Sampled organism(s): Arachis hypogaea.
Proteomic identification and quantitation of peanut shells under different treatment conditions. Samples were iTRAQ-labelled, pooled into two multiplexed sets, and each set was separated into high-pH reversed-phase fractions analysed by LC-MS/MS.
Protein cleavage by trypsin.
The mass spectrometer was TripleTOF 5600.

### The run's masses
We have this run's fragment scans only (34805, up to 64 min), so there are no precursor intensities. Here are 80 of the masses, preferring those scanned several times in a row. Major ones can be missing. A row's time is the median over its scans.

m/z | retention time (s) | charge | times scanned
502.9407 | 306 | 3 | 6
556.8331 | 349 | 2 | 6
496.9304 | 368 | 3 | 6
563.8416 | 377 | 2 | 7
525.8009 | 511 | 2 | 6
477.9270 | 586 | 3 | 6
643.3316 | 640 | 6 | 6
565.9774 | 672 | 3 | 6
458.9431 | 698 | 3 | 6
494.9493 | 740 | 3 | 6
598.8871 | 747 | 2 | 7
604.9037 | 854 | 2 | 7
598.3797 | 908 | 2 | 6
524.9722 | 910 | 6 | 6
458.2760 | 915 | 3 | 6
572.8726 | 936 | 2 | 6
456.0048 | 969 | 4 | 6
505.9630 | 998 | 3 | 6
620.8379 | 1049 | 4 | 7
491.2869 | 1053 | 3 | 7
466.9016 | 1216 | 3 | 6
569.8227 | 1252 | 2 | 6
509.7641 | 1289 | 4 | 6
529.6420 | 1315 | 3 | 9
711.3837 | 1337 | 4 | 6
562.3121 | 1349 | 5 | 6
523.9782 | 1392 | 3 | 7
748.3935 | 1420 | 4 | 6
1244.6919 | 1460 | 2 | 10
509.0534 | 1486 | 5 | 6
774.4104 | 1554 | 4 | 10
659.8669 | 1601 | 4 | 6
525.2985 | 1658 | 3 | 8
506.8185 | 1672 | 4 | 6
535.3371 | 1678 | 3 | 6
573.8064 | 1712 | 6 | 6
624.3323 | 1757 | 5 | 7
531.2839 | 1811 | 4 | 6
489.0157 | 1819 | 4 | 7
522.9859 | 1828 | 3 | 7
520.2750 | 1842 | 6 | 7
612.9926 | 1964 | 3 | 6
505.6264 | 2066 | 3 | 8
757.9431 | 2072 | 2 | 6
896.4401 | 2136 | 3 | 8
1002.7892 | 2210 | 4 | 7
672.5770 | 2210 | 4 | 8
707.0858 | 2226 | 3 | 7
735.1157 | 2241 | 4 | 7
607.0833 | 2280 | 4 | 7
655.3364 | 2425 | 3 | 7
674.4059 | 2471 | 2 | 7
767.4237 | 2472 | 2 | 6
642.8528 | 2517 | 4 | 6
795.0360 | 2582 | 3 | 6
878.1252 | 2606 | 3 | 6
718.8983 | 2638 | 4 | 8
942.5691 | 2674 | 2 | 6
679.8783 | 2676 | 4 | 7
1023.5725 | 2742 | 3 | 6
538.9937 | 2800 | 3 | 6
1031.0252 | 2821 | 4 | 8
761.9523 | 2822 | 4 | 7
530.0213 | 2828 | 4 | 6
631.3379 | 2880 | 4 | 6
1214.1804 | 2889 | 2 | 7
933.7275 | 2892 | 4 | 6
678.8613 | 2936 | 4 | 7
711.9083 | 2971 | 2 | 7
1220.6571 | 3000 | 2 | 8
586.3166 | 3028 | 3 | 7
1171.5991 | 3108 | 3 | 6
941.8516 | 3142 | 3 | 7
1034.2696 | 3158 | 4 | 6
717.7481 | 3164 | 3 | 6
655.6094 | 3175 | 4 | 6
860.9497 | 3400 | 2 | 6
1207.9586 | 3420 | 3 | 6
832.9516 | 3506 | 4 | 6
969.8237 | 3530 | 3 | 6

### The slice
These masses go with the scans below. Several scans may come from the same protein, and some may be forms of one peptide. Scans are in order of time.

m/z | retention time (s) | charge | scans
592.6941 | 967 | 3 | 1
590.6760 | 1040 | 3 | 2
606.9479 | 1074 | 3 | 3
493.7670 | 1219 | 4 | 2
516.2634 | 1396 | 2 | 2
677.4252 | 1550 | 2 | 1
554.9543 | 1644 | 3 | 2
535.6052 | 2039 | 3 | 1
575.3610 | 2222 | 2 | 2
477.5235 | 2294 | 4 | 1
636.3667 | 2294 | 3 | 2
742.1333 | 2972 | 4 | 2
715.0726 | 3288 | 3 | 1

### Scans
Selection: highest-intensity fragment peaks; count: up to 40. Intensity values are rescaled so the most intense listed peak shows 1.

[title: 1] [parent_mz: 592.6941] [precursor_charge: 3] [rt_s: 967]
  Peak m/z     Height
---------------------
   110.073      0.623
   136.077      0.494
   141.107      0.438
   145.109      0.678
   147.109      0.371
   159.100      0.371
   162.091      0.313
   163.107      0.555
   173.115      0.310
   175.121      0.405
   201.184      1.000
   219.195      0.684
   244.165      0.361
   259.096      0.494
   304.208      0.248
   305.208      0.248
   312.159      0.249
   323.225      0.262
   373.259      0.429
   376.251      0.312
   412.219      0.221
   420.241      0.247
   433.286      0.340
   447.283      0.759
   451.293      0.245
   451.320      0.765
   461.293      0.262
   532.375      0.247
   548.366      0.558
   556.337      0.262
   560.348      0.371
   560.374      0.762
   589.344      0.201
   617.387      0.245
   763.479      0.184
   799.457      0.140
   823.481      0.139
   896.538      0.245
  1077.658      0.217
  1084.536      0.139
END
Peak annotations: 451.32 is y1 +K[iTRAQ8plex]; 548.37 is y2 +P; 560.35 is y9^2+; 376.25 is b1 +[iTRAQ8plex]-A; 447.28 is b2 +A; 560.37 is b3 +L; 896.54 is b7-18; 532.38 is a3
Proposed peptide: [iTRAQ8plex]-AALPVGTVSGAPK[iTRAQ8plex] (99%)

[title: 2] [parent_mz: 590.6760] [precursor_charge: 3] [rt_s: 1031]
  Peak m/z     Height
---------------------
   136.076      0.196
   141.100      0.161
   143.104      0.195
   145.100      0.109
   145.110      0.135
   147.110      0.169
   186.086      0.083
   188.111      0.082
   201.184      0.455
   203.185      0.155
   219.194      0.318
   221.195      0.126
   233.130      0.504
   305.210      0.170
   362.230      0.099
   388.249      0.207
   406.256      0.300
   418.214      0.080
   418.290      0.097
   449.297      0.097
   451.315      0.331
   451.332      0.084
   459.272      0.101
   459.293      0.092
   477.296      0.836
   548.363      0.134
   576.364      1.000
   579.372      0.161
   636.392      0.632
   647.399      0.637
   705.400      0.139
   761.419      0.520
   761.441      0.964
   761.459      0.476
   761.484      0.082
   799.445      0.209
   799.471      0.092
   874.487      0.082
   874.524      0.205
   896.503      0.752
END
Peak annotations: 451.32 is y1 +K[iTRAQ8plex]; 579.37 is y3 +GA; 636.39 is y4 +G; 799.45 is y5 +Y; 896.50 is y6 +P; 406.26 is b1 +[iTRAQ8plex]-T; 477.30 is b2 +A; 576.36 is b3 +V; 647.40 is b4 +A; 761.44 is b5 +N; 874.52 is b6 +I; 449.30 is a2; 548.36 is a3; 186.09 is int. AN; 136.08 is Y immonium; 305.21 is whole tag
Proposed peptide: [iTRAQ8plex]-TAVANIPYGGAK[iTRAQ8plex] (99%)

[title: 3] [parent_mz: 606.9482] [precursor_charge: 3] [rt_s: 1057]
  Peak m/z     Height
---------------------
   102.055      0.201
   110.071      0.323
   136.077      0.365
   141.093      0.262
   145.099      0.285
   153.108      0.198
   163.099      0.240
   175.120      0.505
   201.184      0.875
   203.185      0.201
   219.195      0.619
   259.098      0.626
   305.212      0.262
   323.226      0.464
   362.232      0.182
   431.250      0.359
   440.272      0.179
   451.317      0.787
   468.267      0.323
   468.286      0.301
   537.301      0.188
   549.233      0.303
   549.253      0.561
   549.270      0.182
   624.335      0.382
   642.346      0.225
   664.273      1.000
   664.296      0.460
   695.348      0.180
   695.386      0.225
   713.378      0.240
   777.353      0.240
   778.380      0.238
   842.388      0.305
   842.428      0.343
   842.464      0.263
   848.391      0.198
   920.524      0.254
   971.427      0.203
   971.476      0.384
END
Peak annotations: 175.12 is y1 +R; 549.25 is y5; 664.27 is y6 +N[Deamidated]; 777.35 is y7 +L; 848.39 is y8 +A; 468.27 is b1 +[iTRAQ8plex]-Y; 642.35 is b3 +SS; 713.38 is b4 +A; 842.43 is b5 +E; 971.48 is b6 +E; 537.30 is b2-18; 624.34 is b3-18; 440.27 is a1; 102.06 is E immonium; 136.08 is Y immonium; 305.21 is whole tag
Proposed peptide: [iTRAQ8plex]-YSSAEEALN[Deamidated]GGMER (99%)

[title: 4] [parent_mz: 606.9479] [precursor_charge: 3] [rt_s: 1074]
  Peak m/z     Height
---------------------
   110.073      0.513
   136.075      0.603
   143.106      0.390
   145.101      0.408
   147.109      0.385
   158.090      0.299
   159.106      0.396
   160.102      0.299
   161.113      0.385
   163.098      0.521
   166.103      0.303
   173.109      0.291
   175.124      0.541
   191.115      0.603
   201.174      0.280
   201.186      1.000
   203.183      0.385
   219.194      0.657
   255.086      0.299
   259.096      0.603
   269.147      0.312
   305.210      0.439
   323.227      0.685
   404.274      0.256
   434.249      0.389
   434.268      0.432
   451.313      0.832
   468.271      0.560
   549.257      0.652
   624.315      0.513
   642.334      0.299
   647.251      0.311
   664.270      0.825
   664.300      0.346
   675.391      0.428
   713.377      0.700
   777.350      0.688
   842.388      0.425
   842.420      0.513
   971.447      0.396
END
Peak annotations: 664.27 is y6; 777.35 is y7 +L; 468.27 is b1 +[iTRAQ8plex]-Y; 642.33 is b3 +SS; 713.38 is b4 +A; 842.42 is b5 +E; 971.45 is b6 +E; 158.09 is y1-17; 647.25 is y6-17; 624.32 is b3-18; 136.08 is Y immonium; 305.21 is whole tag
Proposed peptide: [iTRAQ8plex]-YSSAEEALN[Deamidated]GGMER (50%)

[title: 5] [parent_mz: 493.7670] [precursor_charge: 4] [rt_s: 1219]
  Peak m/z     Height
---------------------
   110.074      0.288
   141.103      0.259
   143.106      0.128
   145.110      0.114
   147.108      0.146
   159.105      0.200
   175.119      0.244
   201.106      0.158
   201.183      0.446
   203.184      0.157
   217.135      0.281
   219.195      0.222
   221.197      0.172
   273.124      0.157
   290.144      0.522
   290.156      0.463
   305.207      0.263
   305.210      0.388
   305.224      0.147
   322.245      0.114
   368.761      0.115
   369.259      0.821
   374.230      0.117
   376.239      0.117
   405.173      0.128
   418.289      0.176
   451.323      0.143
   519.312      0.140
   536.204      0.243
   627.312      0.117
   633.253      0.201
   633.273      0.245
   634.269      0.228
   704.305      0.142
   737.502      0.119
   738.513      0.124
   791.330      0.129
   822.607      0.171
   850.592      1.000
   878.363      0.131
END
Peak annotations: 175.12 is y1 +R; 290.14 is y2 +D; 405.17 is y3 +D; 536.20 is y4 +M; 633.27 is y5 +P; 704.31 is y6 +A; 791.33 is y7 +S; 878.36 is y8 +S; 737.50 is b1 +[iTRAQ8plex]-K[iTRAQ8plex]; 369.26 is b1^2+; 850.59 is b2 +L; 273.12 is y2-17; 822.61 is a2; 305.21 is whole tag
Proposed peptide: [iTRAQ8plex]-K[iTRAQ8plex]LPFSSAPMDDR (99%)

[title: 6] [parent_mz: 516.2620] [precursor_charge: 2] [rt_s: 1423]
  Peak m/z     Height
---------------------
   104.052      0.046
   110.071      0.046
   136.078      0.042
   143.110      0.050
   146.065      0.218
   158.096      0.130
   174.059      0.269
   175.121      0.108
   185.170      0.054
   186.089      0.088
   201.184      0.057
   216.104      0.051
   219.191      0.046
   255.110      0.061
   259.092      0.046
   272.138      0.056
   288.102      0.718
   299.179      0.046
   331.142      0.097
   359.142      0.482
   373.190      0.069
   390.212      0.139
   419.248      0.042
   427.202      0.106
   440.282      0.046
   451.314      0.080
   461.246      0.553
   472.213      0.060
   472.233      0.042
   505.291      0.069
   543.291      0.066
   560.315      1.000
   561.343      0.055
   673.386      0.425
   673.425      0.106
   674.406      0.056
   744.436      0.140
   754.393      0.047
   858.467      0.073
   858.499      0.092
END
Peak annotations: 175.12 is y1 +R; 390.21 is y3 +TN; 461.25 is y4 +A; 560.32 is y5 +V; 673.39 is y6 +L; 744.44 is y7 +A; 858.47 is y8 +N; 174.06 is b1 +[Acetyl]-M; 288.10 is b2 +N; 359.14 is b3 +A; 272.14 is y2-17; 373.19 is y3-17; 543.29 is y5-17; 146.07 is a1; 331.14 is a3; 186.09 is int. NA; 104.05 is M immonium
Proposed peptide: [Acetyl]-MNALVATNR (99%)

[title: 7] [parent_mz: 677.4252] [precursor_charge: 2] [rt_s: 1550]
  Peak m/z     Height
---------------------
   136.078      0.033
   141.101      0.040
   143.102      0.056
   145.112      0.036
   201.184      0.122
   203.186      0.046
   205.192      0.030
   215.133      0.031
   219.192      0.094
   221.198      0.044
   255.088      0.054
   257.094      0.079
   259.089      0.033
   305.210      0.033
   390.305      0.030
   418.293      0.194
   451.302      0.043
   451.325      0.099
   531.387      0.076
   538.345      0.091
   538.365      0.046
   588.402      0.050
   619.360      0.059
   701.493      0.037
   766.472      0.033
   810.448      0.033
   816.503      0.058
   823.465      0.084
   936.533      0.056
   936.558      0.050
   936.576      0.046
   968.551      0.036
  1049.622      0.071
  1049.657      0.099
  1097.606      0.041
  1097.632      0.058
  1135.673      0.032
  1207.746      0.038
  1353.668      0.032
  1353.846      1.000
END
Peak annotations: 451.33 is y1 +K[iTRAQ8plex]; 538.35 is y2 +S; 766.47 is y4 +LD; 936.58 is y6 +LG; 418.29 is b1 +[iTRAQ8plex]-L; 531.39 is b2 +L; 588.40 is b3 +G; 701.49 is b4 +L; 816.50 is b5 +D; 390.31 is a1
Proposed peptide: [iTRAQ8plex]-LLGLDSK[iTRAQ8plex] (45%) / [iTRAQ8plex]-ILGLDSK[iTRAQ8plex] (25%)
The I/L forms fit the peaks equally well.

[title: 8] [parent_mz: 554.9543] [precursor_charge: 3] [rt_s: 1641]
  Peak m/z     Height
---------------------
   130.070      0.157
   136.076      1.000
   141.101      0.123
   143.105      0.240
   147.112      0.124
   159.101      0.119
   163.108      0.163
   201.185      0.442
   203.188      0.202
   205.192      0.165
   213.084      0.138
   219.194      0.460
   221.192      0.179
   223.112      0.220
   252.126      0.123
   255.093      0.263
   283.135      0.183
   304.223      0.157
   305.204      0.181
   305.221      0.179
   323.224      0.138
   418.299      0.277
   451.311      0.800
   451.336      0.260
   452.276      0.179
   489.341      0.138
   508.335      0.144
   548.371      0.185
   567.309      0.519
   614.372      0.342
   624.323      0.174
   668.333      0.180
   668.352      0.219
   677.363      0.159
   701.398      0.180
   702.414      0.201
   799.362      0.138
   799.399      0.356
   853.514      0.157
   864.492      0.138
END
Peak annotations: 451.31 is y1 +K[iTRAQ8plex]; 614.37 is y2 +Y; 864.49 is y4 +YS; 452.28 is b1 +[iTRAQ8plex]-F; 567.31 is b2 +D; 668.35 is b3 +T; 799.40 is b4 +M; 136.08 is Y immonium
Proposed peptide: [iTRAQ8plex]-FDTMYSYK[iTRAQ8plex] (99%)

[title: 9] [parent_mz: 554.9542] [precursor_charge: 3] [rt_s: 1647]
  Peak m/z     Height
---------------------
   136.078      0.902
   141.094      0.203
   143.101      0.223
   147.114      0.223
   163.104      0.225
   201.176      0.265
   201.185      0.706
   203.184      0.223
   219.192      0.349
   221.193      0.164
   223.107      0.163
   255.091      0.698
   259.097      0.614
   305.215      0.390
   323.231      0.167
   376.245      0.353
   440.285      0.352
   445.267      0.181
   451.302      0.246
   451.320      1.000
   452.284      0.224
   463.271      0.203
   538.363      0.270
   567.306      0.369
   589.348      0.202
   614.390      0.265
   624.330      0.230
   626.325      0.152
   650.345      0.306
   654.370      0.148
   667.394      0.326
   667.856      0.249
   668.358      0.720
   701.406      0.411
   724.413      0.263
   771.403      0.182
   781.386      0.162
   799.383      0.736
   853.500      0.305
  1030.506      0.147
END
The same precursor as scan 8 and at about the same time. The peaks in common include that scan's b1, b2, b3, b4 and y1.
Peak annotations: 451.32 is y1 +K[iTRAQ8plex]; 614.39 is y2 +Y; 701.41 is y3 +S; 452.28 is b1 +[iTRAQ8plex]-F; 567.31 is b2 +D; 668.36 is b3 +T; 799.38 is b4 +M; 650.35 is b3-18; 781.39 is b4-18; 771.40 is a4; 136.08 is Y immonium; 305.22 is whole tag
Proposed peptide: [iTRAQ8plex]-FDTMYSYK[iTRAQ8plex] (99%)

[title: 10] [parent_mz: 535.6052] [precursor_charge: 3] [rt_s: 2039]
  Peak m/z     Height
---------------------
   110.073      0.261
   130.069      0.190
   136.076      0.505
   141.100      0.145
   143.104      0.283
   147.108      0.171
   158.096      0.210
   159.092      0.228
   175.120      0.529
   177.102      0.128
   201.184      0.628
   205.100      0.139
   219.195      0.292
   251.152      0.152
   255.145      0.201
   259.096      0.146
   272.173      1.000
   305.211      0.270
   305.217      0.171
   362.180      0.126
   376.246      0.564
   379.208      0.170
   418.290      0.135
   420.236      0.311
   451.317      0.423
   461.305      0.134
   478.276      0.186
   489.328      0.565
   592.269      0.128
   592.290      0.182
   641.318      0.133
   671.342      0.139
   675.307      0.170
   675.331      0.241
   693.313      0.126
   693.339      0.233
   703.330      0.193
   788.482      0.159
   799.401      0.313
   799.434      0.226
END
Peak annotations: 175.12 is y1 +R; 379.21 is y3 +GF; 478.28 is y4 +V; 799.40 is y7 +ASY; 420.24 is b1 +[iTRAQ8plex]-D; 592.29 is b3 +DG; 693.34 is b4 +T; 362.18 is y3-17; 675.33 is b4-18; 136.08 is Y immonium; 305.21 is whole tag
Proposed peptide: [iTRAQ8plex]-DDGTLASYVGFR (99%)

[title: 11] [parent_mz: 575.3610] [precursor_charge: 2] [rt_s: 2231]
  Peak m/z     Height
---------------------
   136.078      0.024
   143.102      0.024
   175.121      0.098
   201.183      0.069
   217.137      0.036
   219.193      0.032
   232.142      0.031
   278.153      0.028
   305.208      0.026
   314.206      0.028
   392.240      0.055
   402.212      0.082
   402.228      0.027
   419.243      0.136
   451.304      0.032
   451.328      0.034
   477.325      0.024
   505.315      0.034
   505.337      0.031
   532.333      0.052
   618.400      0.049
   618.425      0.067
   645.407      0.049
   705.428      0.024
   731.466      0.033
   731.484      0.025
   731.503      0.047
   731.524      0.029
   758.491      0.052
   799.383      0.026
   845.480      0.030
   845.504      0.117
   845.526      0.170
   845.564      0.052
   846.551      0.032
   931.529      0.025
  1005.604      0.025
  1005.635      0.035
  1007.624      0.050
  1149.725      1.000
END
Peak annotations: 175.12 is y1 +R; 419.24 is y3 +PF; 532.33 is y4 +I; 645.41 is y5 +L; 758.49 is y6 +L; 392.24 is b1 +[iTRAQ8plex]-S; 505.34 is b2 +L; 618.43 is b3 +L; 731.50 is b4 +I; 402.21 is y3-17; 477.33 is a2
Proposed peptide: [iTRAQ8plex]-SLLIPFR (75%)

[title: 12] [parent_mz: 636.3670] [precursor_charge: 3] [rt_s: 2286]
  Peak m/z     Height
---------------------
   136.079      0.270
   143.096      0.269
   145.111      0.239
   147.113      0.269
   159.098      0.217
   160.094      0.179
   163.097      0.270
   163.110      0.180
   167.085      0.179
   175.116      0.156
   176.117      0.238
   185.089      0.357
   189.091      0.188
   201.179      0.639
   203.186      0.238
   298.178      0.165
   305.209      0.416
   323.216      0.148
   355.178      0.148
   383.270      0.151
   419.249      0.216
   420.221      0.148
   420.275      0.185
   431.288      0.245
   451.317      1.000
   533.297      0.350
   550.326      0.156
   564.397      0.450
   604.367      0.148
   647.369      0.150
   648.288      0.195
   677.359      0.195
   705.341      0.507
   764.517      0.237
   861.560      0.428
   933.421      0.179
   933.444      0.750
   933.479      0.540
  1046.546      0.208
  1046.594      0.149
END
Peak annotations: 451.32 is y1 +K[iTRAQ8plex]; 564.40 is y2 +L; 764.52 is y4 +SL; 861.56 is y5 +P; 431.29 is y5^2+; 419.25 is b1 +[iTRAQ8plex]-N; 533.30 is b2 +N; 705.34 is b4 +N[Deamidated]G; 933.44 is b6 +LD; 1046.55 is b7 +I; 305.21 is whole tag
Proposed peptide: [iTRAQ8plex]-NNN[Deamidated]GLDIPSLLK[iTRAQ8plex] (95%)

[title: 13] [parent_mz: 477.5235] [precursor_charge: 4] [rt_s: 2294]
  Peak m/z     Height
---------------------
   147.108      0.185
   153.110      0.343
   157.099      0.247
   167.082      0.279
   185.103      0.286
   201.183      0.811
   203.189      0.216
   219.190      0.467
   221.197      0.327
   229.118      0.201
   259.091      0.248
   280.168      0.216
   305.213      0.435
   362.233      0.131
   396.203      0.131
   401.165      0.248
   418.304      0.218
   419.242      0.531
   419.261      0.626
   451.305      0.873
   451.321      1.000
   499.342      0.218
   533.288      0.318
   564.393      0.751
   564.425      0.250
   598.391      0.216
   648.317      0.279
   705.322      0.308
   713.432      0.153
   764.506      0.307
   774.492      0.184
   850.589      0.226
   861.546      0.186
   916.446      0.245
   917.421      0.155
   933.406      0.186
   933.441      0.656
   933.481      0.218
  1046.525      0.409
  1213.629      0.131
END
The same neutral mass as scan 12, at another charge and at about the same time. Shared peaks include that scan's b1, b2, b6, b7, y2, y4 and y5.
Peak annotations: 451.31 is y1 +K[iTRAQ8plex]; 564.39 is y2 +L; 764.51 is y4 +SL; 861.55 is y5 +P; 419.24 is b1 +[iTRAQ8plex]-N; 533.29 is b2 +N; 648.32 is b3 +N[Deamidated]; 933.44 is b6 +GLD; 1046.53 is b7 +I
Proposed peptide: [iTRAQ8plex]-NNN[Deamidated]GLDIPSLLK[iTRAQ8plex] (95%)

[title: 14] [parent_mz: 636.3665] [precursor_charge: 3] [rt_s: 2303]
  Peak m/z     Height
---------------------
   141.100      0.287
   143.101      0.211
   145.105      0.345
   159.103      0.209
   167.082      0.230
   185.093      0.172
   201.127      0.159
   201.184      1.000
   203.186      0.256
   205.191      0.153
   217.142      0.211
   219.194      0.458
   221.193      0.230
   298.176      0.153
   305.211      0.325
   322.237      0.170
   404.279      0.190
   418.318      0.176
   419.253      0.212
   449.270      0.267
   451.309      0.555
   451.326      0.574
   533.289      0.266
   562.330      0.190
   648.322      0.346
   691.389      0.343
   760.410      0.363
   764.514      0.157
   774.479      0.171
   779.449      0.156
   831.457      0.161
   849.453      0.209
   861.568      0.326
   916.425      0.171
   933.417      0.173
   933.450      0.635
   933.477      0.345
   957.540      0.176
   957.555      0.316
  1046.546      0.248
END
Same precursor as scan 12 and at about the same time. The peaks in common include scan 12's b1, b2, b6, b7, y1, y4 and y5.
Peak annotations: 451.31 is y1 +K[iTRAQ8plex]; 764.51 is y4 +SLL; 861.57 is y5 +P; 419.25 is b1 +[iTRAQ8plex]-N; 533.29 is b2 +N; 648.32 is b3 +N[Deamidated]; 933.45 is b6 +GLD; 1046.55 is b7 +I; 916.43 is b6-17; 298.18 is int. IPS; 305.21 is whole tag
Proposed peptide: [iTRAQ8plex]-NNN[Deamidated]GLDIPSLLK[iTRAQ8plex] (98%)

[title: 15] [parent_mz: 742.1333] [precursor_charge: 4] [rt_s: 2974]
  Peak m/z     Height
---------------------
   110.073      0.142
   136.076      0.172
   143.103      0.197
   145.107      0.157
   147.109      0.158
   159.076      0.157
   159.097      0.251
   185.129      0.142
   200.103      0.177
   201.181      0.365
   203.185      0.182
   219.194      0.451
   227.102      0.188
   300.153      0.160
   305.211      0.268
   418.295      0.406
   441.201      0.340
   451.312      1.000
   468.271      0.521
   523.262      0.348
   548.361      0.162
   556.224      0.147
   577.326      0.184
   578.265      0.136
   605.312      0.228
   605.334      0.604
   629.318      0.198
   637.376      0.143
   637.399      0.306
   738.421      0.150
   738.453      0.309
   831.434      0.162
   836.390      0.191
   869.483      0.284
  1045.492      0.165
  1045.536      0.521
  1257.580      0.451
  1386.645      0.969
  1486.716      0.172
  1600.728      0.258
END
Peak annotations: 451.31 is y1 +K[iTRAQ8plex]; 637.40 is y2 +W; 738.45 is y3 +T; 869.48 is y4 +M; 468.27 is b1 +[iTRAQ8plex]-Y; 605.33 is b2 +H; 831.43 is b4 +PE; 1045.54 is b6 +VD; 523.26 is b6^2+; 1257.58 is b8 +PD; 629.32 is b8^2+; 1386.65 is b9 +E; 1600.73 is b11 +VN[Deamidated]; 836.39 is b12^2+ +A; 185.13 is int. AL; 200.10 is int. AQ; 227.10 is int. PE; 300.15 is int. N[Deamidated]AL; 556.22 is int. PDEVN[Deamidated]; 110.07 is H immonium; 136.08 is Y immonium; 305.21 is whole tag
Proposed peptide: [iTRAQ8plex]-YHPEVDPDEVN[Deamidated]ALAQLMTWK[iTRAQ8plex] (85%) / [iTRAQ8plex]-YHPEVDPDEVNALAQLMTWK[iTRAQ8plex] picked at isotope +1 (10%)
Either deamidation, or the instrument picked a heavier isotope.

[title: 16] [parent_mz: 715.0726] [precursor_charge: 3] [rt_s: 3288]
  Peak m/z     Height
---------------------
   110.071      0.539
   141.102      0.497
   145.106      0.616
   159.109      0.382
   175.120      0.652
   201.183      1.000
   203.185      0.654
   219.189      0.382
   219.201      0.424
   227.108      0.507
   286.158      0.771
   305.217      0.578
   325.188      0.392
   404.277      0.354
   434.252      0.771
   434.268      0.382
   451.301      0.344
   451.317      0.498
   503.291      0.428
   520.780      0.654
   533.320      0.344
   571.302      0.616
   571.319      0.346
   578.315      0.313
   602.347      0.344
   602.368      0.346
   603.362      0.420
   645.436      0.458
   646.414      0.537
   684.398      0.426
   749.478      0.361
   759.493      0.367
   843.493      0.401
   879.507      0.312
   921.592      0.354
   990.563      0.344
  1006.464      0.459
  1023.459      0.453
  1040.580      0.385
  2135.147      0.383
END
Peak annotations: 175.12 is y1 +R; 503.29 is y4 +LSQ; 602.37 is y5 +V; 843.49 is y7 +QI; 990.56 is y8 +F; 434.25 is b1 +[iTRAQ8plex]-E; 571.32 is b2 +H; 286.16 is b2^2+; 684.40 is b3 +I; 1040.58 is b7; 520.78 is b7^2+; 110.07 is H immonium
Proposed peptide: [iTRAQ8plex]-EHILAGDIFQIVLSQR (99%)

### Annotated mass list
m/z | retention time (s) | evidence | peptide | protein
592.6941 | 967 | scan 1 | [iTRAQ8plex]-AALPVGTVSGAPK[iTRAQ8plex] | anthranilate synthase (A0A444XUC6)
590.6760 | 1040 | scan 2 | [iTRAQ8plex]-TAVANIPYGGAK[iTRAQ8plex] | Glutamate dehydrogenase (A0A445CSV5)
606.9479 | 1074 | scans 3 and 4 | [iTRAQ8plex]-YSSAEEALN[Deamidated]GGMER | anthranilate synthase (A0A444XUC6)
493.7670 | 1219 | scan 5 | [iTRAQ8plex]-K[iTRAQ8plex]LPFSSAPMDDR | anthranilate synthase (A0A444XUC6)
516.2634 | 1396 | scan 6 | [Acetyl]-MNALVATNR | Glutamate dehydrogenase (A0A445CSV5)
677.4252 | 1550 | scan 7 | [iTRAQ8plex]-LLGLDSK[iTRAQ8plex] (only a guess) | Glutamate dehydrogenase (A0A445CSV5), if the peptide is right
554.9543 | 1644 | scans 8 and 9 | [iTRAQ8plex]-FDTMYSYK[iTRAQ8plex] | anthranilate synthase (A0A444XUC6)
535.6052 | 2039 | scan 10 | [iTRAQ8plex]-DDGTLASYVGFR | Glutamate dehydrogenase (A0A445CSV5)
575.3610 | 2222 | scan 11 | [iTRAQ8plex]-SLLIPFR (uncertain) | Glutamate dehydrogenase (A0A445CSV5), if the peptide is right
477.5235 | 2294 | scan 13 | [iTRAQ8plex]-NNN[Deamidated]GLDIPSLLK[iTRAQ8plex] | Glutamate dehydrogenase (A0A445CSV5)
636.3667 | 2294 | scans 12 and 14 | [iTRAQ8plex]-NNN[Deamidated]GLDIPSLLK[iTRAQ8plex] | Glutamate dehydrogenase (A0A445CSV5)
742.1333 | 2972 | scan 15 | [iTRAQ8plex]-YHPEVDPDEVN[Deamidated]ALAQLMTWK[iTRAQ8plex] | Glutamate dehydrogenase (A0A445CSV5)
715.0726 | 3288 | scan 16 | [iTRAQ8plex]-EHILAGDIFQIVLSQR | anthranilate synthase (A0A444XUC6)

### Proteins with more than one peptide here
- Scans 1, 3, 5, 8, 9 and 16: 5 peptides of anthranilate synthase (Ahy_B09g099660, A0A444XUC6). These scans cover residues 191-202, 236-249, 300-315, 458-470 and 518-525 of its 578 residues. Scan 4 may belong here too.
- Scans 2, 6, 10, 12, 13, 14 and 15: 5 peptides of Glutamate dehydrogenase (Ahy_A06g029260, A0A445CSV5). These scans cover residues 1-9, 44-55, 71-102 and 244-255 of its 411 residues. Scans 7 and 11 may belong here too.